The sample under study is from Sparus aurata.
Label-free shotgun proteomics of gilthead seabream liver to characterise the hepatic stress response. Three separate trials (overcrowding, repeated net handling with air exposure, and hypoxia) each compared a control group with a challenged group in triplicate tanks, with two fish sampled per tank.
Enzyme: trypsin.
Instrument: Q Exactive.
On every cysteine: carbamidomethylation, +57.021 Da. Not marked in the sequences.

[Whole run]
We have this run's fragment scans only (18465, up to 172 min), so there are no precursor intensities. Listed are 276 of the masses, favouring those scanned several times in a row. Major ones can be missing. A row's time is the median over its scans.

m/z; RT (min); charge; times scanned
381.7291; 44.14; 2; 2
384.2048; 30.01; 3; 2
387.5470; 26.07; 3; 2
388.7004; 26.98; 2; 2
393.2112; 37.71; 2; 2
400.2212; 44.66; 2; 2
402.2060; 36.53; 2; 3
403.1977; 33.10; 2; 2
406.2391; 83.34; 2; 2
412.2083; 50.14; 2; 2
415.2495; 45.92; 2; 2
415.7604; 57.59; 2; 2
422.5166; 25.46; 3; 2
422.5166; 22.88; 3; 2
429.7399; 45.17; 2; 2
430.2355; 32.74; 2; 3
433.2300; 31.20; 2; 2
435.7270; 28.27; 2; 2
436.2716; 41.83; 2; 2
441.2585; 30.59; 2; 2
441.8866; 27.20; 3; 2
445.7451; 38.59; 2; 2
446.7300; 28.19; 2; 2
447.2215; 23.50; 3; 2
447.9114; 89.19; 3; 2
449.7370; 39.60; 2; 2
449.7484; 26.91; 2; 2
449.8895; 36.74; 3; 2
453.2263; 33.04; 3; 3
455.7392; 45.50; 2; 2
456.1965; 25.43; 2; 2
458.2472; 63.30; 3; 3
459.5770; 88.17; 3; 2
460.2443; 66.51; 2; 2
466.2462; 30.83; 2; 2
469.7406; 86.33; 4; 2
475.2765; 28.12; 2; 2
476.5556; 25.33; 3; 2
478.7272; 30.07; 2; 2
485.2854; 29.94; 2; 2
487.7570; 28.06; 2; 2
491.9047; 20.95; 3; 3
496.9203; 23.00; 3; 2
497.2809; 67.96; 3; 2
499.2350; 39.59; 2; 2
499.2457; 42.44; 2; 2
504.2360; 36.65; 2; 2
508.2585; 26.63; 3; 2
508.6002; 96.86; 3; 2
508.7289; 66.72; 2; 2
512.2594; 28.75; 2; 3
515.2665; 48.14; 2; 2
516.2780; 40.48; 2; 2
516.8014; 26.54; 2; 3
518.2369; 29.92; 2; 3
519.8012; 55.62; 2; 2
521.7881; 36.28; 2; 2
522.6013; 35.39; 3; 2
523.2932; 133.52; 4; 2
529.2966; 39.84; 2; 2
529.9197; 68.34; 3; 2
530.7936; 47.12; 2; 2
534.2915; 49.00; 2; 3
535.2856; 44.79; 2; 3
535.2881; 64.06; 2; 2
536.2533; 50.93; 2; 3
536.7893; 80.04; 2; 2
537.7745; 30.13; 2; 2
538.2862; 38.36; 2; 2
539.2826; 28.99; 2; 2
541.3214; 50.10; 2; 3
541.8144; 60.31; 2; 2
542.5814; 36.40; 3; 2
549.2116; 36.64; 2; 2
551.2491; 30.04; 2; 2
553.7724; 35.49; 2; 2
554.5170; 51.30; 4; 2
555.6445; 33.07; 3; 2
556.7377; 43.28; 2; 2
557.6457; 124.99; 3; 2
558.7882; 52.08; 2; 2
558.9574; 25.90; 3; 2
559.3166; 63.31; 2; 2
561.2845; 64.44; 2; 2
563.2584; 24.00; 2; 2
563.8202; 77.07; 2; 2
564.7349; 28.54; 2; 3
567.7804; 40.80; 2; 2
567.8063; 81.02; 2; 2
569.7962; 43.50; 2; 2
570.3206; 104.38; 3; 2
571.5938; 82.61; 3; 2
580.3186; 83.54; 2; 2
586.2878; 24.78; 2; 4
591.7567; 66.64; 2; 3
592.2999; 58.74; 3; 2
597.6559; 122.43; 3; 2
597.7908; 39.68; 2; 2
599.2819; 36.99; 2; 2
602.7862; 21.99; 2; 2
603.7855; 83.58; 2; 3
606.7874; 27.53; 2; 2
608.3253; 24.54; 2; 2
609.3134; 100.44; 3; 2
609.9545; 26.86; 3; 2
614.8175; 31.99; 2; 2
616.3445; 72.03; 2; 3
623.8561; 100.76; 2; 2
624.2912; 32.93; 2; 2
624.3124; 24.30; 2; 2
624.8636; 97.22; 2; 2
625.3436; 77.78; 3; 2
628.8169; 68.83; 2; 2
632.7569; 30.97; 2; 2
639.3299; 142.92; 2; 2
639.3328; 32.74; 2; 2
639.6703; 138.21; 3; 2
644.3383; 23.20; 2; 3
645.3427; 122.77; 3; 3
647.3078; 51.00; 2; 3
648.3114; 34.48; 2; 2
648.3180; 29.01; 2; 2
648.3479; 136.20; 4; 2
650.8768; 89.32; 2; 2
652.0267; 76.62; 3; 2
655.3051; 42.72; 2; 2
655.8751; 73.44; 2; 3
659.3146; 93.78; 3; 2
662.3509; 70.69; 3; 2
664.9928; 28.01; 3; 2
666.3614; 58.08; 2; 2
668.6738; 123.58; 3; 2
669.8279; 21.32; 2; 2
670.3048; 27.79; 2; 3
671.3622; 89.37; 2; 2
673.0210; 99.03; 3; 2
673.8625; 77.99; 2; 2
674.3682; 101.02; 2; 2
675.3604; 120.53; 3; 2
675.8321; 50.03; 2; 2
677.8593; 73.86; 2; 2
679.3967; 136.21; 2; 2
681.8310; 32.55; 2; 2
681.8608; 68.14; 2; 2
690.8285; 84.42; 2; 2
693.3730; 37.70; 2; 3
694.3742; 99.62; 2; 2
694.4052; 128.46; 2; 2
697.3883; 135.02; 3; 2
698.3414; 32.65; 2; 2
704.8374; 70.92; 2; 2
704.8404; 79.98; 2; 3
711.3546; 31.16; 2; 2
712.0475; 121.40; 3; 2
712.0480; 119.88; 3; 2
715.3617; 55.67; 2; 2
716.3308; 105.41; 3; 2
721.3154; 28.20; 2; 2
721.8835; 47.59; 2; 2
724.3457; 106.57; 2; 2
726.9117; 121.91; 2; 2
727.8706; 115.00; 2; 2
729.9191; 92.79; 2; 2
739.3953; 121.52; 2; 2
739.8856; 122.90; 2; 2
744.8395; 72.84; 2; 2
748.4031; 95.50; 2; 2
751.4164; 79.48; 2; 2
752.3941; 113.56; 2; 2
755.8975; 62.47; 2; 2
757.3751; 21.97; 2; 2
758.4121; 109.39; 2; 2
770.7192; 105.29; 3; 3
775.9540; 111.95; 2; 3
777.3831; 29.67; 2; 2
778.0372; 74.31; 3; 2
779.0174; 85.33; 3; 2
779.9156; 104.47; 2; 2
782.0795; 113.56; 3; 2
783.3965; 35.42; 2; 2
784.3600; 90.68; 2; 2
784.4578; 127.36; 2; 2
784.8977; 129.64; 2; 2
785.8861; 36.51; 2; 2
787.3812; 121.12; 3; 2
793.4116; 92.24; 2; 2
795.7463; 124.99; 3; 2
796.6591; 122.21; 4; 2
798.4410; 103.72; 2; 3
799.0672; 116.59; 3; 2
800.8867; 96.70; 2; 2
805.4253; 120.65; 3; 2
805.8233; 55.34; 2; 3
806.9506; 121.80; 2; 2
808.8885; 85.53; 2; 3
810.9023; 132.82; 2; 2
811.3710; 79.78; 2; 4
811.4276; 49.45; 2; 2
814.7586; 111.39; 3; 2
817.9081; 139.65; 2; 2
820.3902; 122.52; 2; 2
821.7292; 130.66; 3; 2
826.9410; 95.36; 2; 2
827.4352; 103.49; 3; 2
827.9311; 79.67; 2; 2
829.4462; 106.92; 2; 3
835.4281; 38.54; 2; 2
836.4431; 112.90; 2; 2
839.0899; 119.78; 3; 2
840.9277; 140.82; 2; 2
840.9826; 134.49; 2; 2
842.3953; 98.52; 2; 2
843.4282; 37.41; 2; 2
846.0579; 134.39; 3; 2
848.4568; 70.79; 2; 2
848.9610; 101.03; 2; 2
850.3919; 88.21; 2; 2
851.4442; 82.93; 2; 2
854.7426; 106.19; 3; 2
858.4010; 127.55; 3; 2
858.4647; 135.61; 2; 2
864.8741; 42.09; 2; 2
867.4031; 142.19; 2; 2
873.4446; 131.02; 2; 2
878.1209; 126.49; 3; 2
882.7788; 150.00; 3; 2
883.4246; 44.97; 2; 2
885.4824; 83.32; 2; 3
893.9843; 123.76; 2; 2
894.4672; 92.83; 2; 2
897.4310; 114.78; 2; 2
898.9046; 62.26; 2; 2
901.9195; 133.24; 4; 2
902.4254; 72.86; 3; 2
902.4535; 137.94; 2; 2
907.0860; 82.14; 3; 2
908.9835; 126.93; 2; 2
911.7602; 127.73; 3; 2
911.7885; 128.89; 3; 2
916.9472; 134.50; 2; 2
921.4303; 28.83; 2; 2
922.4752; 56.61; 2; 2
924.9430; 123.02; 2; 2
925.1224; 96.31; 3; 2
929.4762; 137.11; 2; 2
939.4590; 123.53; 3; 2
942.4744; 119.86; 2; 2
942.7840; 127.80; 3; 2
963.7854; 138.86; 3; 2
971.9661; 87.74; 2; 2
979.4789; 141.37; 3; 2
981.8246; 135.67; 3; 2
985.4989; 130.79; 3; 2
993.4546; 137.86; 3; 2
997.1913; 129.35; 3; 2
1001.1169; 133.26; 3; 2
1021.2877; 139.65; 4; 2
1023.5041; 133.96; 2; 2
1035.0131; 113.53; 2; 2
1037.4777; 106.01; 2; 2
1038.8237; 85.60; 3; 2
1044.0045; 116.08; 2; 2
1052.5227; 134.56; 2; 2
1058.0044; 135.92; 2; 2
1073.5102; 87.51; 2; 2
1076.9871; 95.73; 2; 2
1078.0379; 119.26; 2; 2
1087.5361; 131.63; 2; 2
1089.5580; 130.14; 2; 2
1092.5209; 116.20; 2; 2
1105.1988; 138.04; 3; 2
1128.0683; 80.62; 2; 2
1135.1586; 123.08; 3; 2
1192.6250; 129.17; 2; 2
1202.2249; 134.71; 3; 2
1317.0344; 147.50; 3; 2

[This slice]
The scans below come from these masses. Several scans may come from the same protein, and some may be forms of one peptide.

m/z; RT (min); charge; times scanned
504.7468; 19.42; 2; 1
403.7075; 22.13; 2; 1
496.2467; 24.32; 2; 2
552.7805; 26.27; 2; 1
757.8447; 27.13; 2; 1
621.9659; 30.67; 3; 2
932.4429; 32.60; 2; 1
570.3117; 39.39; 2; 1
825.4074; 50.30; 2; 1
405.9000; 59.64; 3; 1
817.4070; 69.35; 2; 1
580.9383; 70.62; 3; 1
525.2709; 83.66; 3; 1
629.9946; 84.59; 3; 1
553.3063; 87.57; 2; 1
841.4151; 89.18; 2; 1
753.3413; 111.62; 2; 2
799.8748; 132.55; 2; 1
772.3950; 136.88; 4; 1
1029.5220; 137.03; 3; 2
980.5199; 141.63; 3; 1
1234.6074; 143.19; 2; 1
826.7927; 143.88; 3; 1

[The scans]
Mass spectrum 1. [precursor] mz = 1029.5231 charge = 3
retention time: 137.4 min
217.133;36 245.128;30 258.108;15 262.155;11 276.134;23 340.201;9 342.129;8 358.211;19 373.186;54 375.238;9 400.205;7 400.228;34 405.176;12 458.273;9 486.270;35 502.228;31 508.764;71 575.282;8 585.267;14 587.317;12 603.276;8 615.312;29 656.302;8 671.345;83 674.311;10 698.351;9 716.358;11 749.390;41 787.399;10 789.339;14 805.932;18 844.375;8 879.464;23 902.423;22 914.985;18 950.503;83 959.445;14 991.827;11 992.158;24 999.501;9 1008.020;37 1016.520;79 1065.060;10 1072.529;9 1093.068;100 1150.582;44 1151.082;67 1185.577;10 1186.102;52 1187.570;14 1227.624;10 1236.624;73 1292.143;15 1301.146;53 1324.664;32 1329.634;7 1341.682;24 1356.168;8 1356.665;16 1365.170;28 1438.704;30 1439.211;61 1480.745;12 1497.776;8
Best match: LPFQETADGLDAAFIGVPIDTGTSNRPGAR - 95%
Peaks accounted for:
217.133  int PF-CO
245.128  int PF
258.108  int QE
276.134  int FQ
340.201  b3-H2O
358.211  b3
373.186  int PFQ
400.228  y4
405.176  int FQE
458.273  a4
486.270  b4
502.228  int PFQE
508.764  y10^2
587.317  a5
603.276  int PFQET
615.312  b5
671.345  y13^2
674.311  int PFQETA
698.351  b6-H2O
716.358  b6
749.390  y15^2
787.399  b7
805.932  y16^2
879.464  y17^2
902.423  b8
914.985  y18^2
950.503  y19^2
959.445  b9
991.827  y29^3
992.158  y29^3 isotope
999.501  y10-NH3
1008.020  y20^2
1016.520  y10
1072.529  b10
1093.068  y22^2
1150.582  y23^2
1151.082  y23^2 isotope
1186.102  y24^2
1236.624  y25^2
1292.143  y26-H2O^2
1301.146  y26^2
1324.664  y13-NH3
1329.634  b13
1341.682  y13
1356.168  y27-H2O^2
1356.665  y27-NH3^2
1365.170  y27^2
1438.704  y28^2
1439.211  y28^2 isotope
1480.745  y15-NH3
1497.776  y15

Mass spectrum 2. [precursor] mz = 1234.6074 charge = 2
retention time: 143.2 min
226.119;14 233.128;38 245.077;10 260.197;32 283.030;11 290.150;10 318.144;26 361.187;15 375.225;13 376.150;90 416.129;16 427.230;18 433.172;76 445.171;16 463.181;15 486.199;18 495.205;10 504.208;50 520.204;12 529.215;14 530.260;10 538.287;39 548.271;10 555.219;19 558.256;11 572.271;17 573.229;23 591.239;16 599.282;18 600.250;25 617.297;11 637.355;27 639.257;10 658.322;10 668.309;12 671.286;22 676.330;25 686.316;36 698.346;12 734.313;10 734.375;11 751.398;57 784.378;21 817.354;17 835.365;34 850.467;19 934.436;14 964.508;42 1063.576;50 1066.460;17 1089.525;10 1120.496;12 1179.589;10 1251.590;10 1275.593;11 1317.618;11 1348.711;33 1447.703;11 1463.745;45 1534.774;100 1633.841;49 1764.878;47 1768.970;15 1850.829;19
Best match: AGPYDSIMVADIGDVNVNVYDLK - 99%
Peaks accounted for:
226.119  b3
260.197  y2
318.144  int GPY
375.225  y3
376.150  int PYD
427.230  int VNVN
433.172  int GPYD
463.181  int PYDS
486.199  b5-H2O
504.208  b5
538.287  y4
573.229  b6-H2O
591.239  b6
637.355  y5
686.316  b7-H2O
734.375  y6-NH3
751.398  y6
817.354  b8-H2O
835.365  b8
850.467  y7
934.436  b9
964.508  y8
1063.576  y9
1120.496  b11
1348.711  y12
1463.745  y13
1534.774  y14
1633.841  y15
1764.878  y16

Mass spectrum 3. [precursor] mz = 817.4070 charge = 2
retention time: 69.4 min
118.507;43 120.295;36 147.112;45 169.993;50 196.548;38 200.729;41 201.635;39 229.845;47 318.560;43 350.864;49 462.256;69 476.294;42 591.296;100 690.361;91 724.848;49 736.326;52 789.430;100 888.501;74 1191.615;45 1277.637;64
Best match: IDQSGNMVVVETVDK - 99%
Peaks accounted for:
147.112  y1
462.256  y4
591.296  y5
690.361  y6
789.430  y7
888.501  y8
1277.637  y12

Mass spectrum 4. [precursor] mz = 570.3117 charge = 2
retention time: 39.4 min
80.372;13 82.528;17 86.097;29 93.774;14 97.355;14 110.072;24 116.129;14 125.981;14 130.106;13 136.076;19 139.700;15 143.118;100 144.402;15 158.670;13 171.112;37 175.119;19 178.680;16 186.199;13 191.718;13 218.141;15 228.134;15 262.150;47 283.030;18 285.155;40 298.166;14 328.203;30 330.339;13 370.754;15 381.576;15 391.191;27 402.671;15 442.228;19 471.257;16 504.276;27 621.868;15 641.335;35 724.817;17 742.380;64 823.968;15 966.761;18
Best match: GINLTHIESR - 99%
Peaks accounted for:
86.097  immonium L/I
110.072  immonium H
143.118  a2
171.112  b2
175.119  y1
228.134  int IN
262.150  y2
285.155  b3
391.191  y3
504.276  y4
641.335  y5
742.380  y6

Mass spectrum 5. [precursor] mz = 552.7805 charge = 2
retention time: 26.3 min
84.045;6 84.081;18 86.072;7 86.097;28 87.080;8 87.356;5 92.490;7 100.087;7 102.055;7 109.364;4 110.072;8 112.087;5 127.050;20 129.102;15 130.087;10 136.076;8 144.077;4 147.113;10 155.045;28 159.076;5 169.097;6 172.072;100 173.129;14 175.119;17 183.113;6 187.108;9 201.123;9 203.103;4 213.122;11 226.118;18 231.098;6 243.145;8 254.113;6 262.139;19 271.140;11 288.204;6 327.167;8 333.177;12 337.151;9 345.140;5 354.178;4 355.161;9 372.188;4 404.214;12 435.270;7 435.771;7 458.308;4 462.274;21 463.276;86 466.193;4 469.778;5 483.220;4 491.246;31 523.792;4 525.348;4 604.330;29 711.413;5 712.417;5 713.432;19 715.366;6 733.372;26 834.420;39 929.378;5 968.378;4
Best match: GNVTEISAADK - 99%
Peaks accounted for:
84.045  immonium E-H2O
84.081  immonium K-NH3
86.097  immonium L/I
102.055  immonium E
129.102  y1-H2O
130.087  y1-NH3
144.077  a2
147.113  y1
155.045  b2-NH3
159.076  int SA
172.072  b2
173.129  int VT-CO
183.113  int VT-H2O
201.123  int VT
203.103  int TE-CO
231.098  int TE
243.145  a3
254.113  b3-NH3
262.139  y2
271.140  b3
333.177  y3
345.140  int SAAD
354.178  b4-H2O
355.161  b4-NH3
372.188  b4
404.214  y4
483.220  b5-H2O
491.246  y5
604.330  y6
715.366  y7-H2O
733.372  y7
834.420  y8

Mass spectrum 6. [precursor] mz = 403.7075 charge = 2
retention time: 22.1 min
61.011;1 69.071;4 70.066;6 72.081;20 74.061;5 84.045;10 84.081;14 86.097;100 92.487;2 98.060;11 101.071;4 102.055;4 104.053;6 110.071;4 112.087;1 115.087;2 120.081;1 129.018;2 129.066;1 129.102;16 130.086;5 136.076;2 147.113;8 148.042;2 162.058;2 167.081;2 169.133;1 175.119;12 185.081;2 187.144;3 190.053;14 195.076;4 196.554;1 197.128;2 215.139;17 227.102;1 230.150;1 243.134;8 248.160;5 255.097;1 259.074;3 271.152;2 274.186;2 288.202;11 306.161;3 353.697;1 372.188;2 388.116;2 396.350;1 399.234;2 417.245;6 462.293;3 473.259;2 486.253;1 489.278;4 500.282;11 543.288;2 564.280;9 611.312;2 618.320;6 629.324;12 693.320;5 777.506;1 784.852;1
Best match: no confident match

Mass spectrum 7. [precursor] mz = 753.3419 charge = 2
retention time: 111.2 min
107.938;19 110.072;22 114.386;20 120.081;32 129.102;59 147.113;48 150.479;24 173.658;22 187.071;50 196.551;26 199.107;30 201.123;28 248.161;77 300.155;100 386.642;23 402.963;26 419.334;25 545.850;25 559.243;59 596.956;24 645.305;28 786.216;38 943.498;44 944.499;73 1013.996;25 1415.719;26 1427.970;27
Best match: not identified

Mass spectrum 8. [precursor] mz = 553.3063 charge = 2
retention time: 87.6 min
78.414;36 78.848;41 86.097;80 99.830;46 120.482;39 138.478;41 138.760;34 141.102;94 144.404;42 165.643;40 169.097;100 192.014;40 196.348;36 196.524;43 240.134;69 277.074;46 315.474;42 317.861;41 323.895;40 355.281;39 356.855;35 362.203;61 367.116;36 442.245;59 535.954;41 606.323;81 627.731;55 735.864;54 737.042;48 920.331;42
Best match: PAAFIPFSAGK - 60%
Peaks accounted for:
86.097  immonium L/I
141.102  a2
169.097  b2
240.134  b3
362.203  y4
606.323  y6

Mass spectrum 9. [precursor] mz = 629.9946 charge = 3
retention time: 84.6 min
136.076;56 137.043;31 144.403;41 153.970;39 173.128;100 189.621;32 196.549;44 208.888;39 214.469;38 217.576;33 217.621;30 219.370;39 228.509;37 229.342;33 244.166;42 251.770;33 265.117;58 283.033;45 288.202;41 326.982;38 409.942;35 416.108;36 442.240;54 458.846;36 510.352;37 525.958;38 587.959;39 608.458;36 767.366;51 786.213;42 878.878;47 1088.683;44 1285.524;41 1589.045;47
Best match: unassigned

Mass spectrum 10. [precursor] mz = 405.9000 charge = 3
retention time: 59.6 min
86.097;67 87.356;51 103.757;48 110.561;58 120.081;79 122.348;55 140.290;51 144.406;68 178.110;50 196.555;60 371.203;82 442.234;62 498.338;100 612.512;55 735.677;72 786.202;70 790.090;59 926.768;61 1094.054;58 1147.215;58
Best match: VRDFEAPLIR - 60%
Peaks accounted for:
86.097  immonium L/I
120.081  b2-NH3^2
371.203  b3
498.338  y4

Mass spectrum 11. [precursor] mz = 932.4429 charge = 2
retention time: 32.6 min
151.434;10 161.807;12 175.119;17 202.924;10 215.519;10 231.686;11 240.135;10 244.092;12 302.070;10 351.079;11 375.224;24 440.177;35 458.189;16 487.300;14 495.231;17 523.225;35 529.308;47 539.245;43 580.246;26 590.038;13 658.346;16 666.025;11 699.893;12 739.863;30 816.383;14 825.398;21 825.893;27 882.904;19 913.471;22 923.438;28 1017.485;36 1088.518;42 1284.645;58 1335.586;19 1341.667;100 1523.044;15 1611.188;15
Best match: VN(+0.98)GNHGPVAETEEPVTGR - 90%; VNGN(+0.98)HGPVAETEEPVTGR - 5%
Peaks accounted for under the best match:
175.119  y1
495.231  a5
523.225  b5
529.308  y5
539.245  b11^2
580.246  b6
658.346  y6
739.863  y14^2
816.383  y16-H2O^2
825.398  y16^2
825.893  y16^2 isotope
882.904  y17^2
923.438  parent-H2O^2
1017.485  y9
1088.518  y10
1284.645  y12
1335.586  b13
1341.667  y13

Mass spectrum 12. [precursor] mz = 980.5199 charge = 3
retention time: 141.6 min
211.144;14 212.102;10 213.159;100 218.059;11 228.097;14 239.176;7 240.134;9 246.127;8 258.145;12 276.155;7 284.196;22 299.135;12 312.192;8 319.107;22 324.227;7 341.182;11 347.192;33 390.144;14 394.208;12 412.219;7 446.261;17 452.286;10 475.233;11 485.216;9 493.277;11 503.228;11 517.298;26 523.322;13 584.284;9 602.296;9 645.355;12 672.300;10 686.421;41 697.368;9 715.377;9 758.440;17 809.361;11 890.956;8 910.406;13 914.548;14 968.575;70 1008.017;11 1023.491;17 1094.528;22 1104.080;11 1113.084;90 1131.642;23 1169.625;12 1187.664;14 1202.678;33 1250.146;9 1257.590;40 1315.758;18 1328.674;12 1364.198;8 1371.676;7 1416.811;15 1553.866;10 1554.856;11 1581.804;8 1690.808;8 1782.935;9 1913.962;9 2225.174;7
Best match: VLATGCIPLTMGGDHTIAYPILQAVAEK - 99%
Peaks accounted for:
211.144  int IP
213.159  b2
218.059  int GC
258.145  y2-H2O
276.155  y2
284.196  b3
312.192  int PLT
319.107  int TGC
324.227  int IPL
347.192  y3
390.144  int ATGC
446.261  y4
452.286  int PILQ
517.298  y5
523.322  int PILQA
584.284  b6-H2O
602.296  b6
645.355  y6
697.368  b7-H2O
715.377  b7
758.440  y7
968.575  y9
1008.017  y19^2
1104.080  y21-H2O^2
1113.084  y21^2
1131.642  y10
1169.625  y22^2
1202.678  y11
1315.758  y12
1328.674  y25^2
1364.198  y26^2
1416.811  y13
1553.866  y14
1782.935  y17
1913.962  y18
2225.174  y21

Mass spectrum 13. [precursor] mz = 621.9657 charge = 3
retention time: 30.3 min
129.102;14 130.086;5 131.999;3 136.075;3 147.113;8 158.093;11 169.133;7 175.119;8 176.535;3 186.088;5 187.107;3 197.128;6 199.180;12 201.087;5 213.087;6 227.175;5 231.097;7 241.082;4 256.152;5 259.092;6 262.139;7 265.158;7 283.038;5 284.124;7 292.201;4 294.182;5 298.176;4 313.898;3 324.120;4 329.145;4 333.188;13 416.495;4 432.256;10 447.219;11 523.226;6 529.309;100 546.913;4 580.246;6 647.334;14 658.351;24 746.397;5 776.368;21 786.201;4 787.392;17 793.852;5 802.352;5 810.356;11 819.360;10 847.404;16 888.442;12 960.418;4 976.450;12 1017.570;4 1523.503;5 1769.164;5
The same neutral mass as scan 11, at another charge, but 2 min earlier. Shared peaks include scan 11's b5, b6, y1, y5 and y6.
Best match: VN(+0.98)GNHGPVAETEEPVTGR - 90%; VNGN(+0.98)HGPVAETEEPVTGR - 10%
Peaks accounted for under the best match:
158.093  y1-NH3
169.133  int PV-CO
175.119  y1
187.107  a2
197.128  int PV
201.087  int AE
213.087  int ET-H2O
231.097  int ET
241.082  int EE-H2O
256.152  y5-H2O^2
259.092  int EE
265.158  y5^2
298.176  int PVT
333.188  y3
432.256  y4
523.226  b5
529.309  y5
580.246  b6
658.351  y6
776.368  b8
787.392  y7
847.404  b9
888.442  y8
976.450  b10

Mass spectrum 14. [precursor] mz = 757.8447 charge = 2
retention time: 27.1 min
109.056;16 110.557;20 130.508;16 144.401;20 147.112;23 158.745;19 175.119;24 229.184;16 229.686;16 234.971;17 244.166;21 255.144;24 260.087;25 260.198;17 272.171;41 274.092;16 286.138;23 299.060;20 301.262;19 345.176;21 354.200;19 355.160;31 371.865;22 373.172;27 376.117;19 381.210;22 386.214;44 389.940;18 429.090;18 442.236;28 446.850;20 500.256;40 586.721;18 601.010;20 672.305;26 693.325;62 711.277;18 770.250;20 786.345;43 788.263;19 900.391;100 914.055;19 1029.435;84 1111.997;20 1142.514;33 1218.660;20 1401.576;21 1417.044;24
Best match: IGDSLENNGN(+0.98)NNPR - 70%; IGDSLENNGNN(+0.98)NPR - 20%; IGDSLENNGNNN(+0.98)PR - 5%
Peaks accounted for under the best match:
175.119  y1
255.144  y2-NH3
260.087  int GDS
272.171  y2
286.138  b3
345.176  a4
355.160  b4-H2O
373.172  b4
386.214  y3
500.256  y4
672.305  y6
786.345  y7
1029.435  y9
1142.514  y10

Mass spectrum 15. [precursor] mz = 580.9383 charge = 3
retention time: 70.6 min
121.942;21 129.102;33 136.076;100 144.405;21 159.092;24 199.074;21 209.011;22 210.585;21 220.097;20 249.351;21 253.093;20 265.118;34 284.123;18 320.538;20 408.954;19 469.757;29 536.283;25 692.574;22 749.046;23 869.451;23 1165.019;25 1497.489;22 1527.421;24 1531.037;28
Best match: unknown

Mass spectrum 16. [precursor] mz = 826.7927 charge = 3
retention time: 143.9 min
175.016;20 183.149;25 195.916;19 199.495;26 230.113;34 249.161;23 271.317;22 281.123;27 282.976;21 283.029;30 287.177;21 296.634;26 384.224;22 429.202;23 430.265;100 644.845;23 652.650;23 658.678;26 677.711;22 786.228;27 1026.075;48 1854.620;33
Best match: QTSIPIYDRVPFLEIYIPSVK - 60%
Peaks accounted for:
230.113  b2
430.265  y4

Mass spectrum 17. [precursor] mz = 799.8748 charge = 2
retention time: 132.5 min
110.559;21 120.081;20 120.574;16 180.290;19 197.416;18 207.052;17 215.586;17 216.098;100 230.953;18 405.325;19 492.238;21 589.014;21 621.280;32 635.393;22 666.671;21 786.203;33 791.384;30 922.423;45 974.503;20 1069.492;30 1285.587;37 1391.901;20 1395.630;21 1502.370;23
Best match: SQVTNFMGIEWMR - 99%
Peaks accounted for:
120.081  immonium F
216.098  b2
492.238  y3
621.280  y4
791.384  y6
922.423  y7
1069.492  y8

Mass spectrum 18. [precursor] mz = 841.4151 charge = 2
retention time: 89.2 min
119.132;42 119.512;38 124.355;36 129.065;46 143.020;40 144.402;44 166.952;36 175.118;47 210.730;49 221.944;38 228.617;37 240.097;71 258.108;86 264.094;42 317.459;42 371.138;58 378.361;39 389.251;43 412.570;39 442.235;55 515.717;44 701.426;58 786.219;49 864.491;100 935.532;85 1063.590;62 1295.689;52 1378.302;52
Best match: EQMTEQAYVNVLTR - 99%
Peaks accounted for:
175.118  y1
240.097  b2-H2O
258.108  b2
371.138  b3-H2O
389.251  y3
701.426  y6
864.491  y7
935.532  y8
1063.590  y9

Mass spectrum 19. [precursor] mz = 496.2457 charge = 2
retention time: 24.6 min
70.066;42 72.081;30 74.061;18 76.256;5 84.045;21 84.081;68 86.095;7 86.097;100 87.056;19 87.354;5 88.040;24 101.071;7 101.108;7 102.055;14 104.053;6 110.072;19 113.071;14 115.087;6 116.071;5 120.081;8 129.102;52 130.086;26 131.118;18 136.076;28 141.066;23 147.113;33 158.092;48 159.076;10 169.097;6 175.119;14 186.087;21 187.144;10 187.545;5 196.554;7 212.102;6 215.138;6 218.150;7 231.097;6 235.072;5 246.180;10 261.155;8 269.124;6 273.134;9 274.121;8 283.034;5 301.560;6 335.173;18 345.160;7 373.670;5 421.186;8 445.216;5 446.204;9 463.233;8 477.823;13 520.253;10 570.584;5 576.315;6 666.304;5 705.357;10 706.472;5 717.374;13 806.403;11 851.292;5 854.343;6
Best match: NATEIQGMK - 99%
Peaks accounted for:
74.061  immonium T
84.045  immonium E-H2O
84.081  immonium K-NH3
86.097  immonium L/I
87.056  a1
101.071  immonium Q
101.108  immonium K
102.055  immonium E
104.053  immonium M
129.102  y1-H2O
130.086  y1-NH3
147.113  y1
158.092  a2
186.087  b2
269.124  b3-H2O
335.173  y3
446.204  y4-NH3
463.233  y4
576.315  y5
705.357  y6
806.403  y7

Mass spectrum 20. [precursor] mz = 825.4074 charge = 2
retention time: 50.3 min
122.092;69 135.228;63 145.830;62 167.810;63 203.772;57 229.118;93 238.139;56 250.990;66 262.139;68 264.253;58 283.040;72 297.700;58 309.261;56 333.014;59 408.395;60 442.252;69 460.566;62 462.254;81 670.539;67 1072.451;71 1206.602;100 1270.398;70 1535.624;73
Best match: IDQSGNM(+15.99)VVVETVDK - 90%
Peaks accounted for:
229.118  b2
262.139  y2
462.254  y4
1206.602  y11

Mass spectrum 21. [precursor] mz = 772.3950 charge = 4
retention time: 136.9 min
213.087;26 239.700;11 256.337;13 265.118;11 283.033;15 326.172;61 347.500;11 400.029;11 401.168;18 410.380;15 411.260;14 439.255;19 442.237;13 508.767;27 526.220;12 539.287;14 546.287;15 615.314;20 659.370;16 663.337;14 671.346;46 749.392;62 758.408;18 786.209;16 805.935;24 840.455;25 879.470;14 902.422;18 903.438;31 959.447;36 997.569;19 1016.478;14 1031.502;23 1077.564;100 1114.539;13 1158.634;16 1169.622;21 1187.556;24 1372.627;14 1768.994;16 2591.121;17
Same neutral mass as scan 1, at another charge. Recurring here: that scan's b5, b8, b9, y10^2, y13^2, y15^2, y16^2 and y17^2.
Best match: LPFQETADGLDAAFIGVPIDTGTSNRPGAR - 90%
Peaks accounted for:
326.172  int PID
401.168  int DGLD
508.767  y10^2
615.314  b5
671.346  y13^2
749.392  y15^2
805.935  y16^2
879.470  y17^2
902.422  b8
959.447  b9
1187.556  b11

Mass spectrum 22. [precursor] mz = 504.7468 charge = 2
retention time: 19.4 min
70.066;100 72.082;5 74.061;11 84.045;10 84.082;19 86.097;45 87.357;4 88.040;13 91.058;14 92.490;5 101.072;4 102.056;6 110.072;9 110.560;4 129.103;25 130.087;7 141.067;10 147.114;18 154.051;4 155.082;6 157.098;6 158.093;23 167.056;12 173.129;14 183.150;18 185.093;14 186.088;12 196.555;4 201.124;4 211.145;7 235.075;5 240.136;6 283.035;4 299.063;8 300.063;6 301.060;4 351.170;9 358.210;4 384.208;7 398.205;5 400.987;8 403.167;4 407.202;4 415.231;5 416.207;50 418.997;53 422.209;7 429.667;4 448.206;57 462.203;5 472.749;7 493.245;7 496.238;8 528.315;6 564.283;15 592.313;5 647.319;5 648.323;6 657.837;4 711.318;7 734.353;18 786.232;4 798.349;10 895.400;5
Best match: LPSM(+15.99)AAM(+15.99)QK - 99%
Peaks accounted for:
70.066  immonium P
84.045  immonium Q-NH3
84.082  immonium K-NH3
86.097  immonium L/I
101.072  immonium Q
129.103  y1-H2O
130.087  y1-NH3
147.114  y1
183.150  a2
211.145  b2
358.210  y3-CH4SO
403.167  int PSM(+15.99)A
416.207  y8-CH4SO^2
422.209  y3
448.206  y8^2
472.749  parent-CH4SO^2
493.245  y4
496.238  parent-NH3^2
564.283  y5
647.319  y6-CH4SO
711.318  y6
734.353  y7-CH4SO
798.349  y7
895.400  y8

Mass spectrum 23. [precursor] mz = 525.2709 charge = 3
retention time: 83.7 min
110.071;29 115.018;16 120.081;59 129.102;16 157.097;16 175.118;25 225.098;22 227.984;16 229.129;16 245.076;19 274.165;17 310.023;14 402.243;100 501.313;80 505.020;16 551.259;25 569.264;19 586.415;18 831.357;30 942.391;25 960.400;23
Best match: HSGSVTFDEIVGVAR - 99%
Peaks accounted for:
110.071  immonium H
120.081  immonium F
129.102  int VG-CO
157.097  int VG
175.118  y1
225.098  b2
229.129  y2-NH3
245.076  int DE
402.243  y4
501.313  y5
551.259  b6-H2O
569.264  b6
831.357  b8
942.391  b9-H2O
960.400  b9

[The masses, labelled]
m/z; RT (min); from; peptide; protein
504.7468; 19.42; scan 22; LPSM(+15.99)AAM(+15.99)QK; Flavin-containing monooxygenase (A0A671V0K1)
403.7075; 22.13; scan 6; unknown; -
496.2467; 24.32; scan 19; NATEIQGMK; XPNPEP1
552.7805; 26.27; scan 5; GNVTEISAADK; XPNPEP1
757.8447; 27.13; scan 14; IGDSLENNGN(+0.98)NNPR (site uncertain); F-lectin (A0A190KRF1)
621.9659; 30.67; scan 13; VN(+0.98)GNHGPVAETEEPVTGR (site uncertain); PAH
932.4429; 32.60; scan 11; VN(+0.98)GNHGPVAETEEPVTGR (site uncertain); PAH
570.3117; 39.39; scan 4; GINLTHIESR; PAH
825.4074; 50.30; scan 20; IDQSGNM(+15.99)VVVETVDK; mao
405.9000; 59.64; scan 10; VRDFEAPLIR (uncertain); Zgc:136472 (A0A671XCP7), if the peptide is right
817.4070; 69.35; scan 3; IDQSGNMVVVETVDK; mao
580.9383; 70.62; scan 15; unknown; -
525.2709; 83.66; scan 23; HSGSVTFDEIVGVAR; RPL12
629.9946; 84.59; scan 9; unknown; -
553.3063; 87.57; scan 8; PAAFIPFSAGK (uncertain); Cytochrome P450, family 2, subfamily P, polypeptide 6 (A0A671V956), if the peptide is right
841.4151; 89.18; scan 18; EQMTEQAYVNVLTR; FASN
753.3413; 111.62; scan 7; unknown; -
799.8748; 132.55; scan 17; SQVTNFMGIEWMR; GATM
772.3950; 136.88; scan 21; LPFQETADGLDAAFIGVPIDTGTSNRPGAR; AGMAT
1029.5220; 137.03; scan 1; LPFQETADGLDAAFIGVPIDTGTSNRPGAR; AGMAT
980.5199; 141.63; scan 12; VLATGCIPLTMGGDHTIAYPILQAVAEK; AGMAT
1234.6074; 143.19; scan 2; AGPYDSIMVADIGDVNVNVYDLK; AGMAT
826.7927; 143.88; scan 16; QTSIPIYDRVPFLEIYIPSVK (uncertain); Sulfotransferase (A0A671VM62), if the peptide is right

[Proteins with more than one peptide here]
- Scans 1, 2, 12 and 21: 3 peptides of Agmatinase (putative) (AGMAT, A0A671TGI2). These scans cover residues 68-97, 119-141 and 154-181 of its 358 residues.
- Scans 4, 11 and 13: 2 peptides of Phenylalanine-4-hydroxylase (PAH, A0A671WT04). These scans cover residues 8-25 and 68-77 of its 467 residues.
- Scans 5 and 19: 2 peptides of Xaa-Pro aminopeptidase 1 (XPNPEP1, A0A671WIK1). These scans cover residues 420-428 and 452-462 of its 717 residues.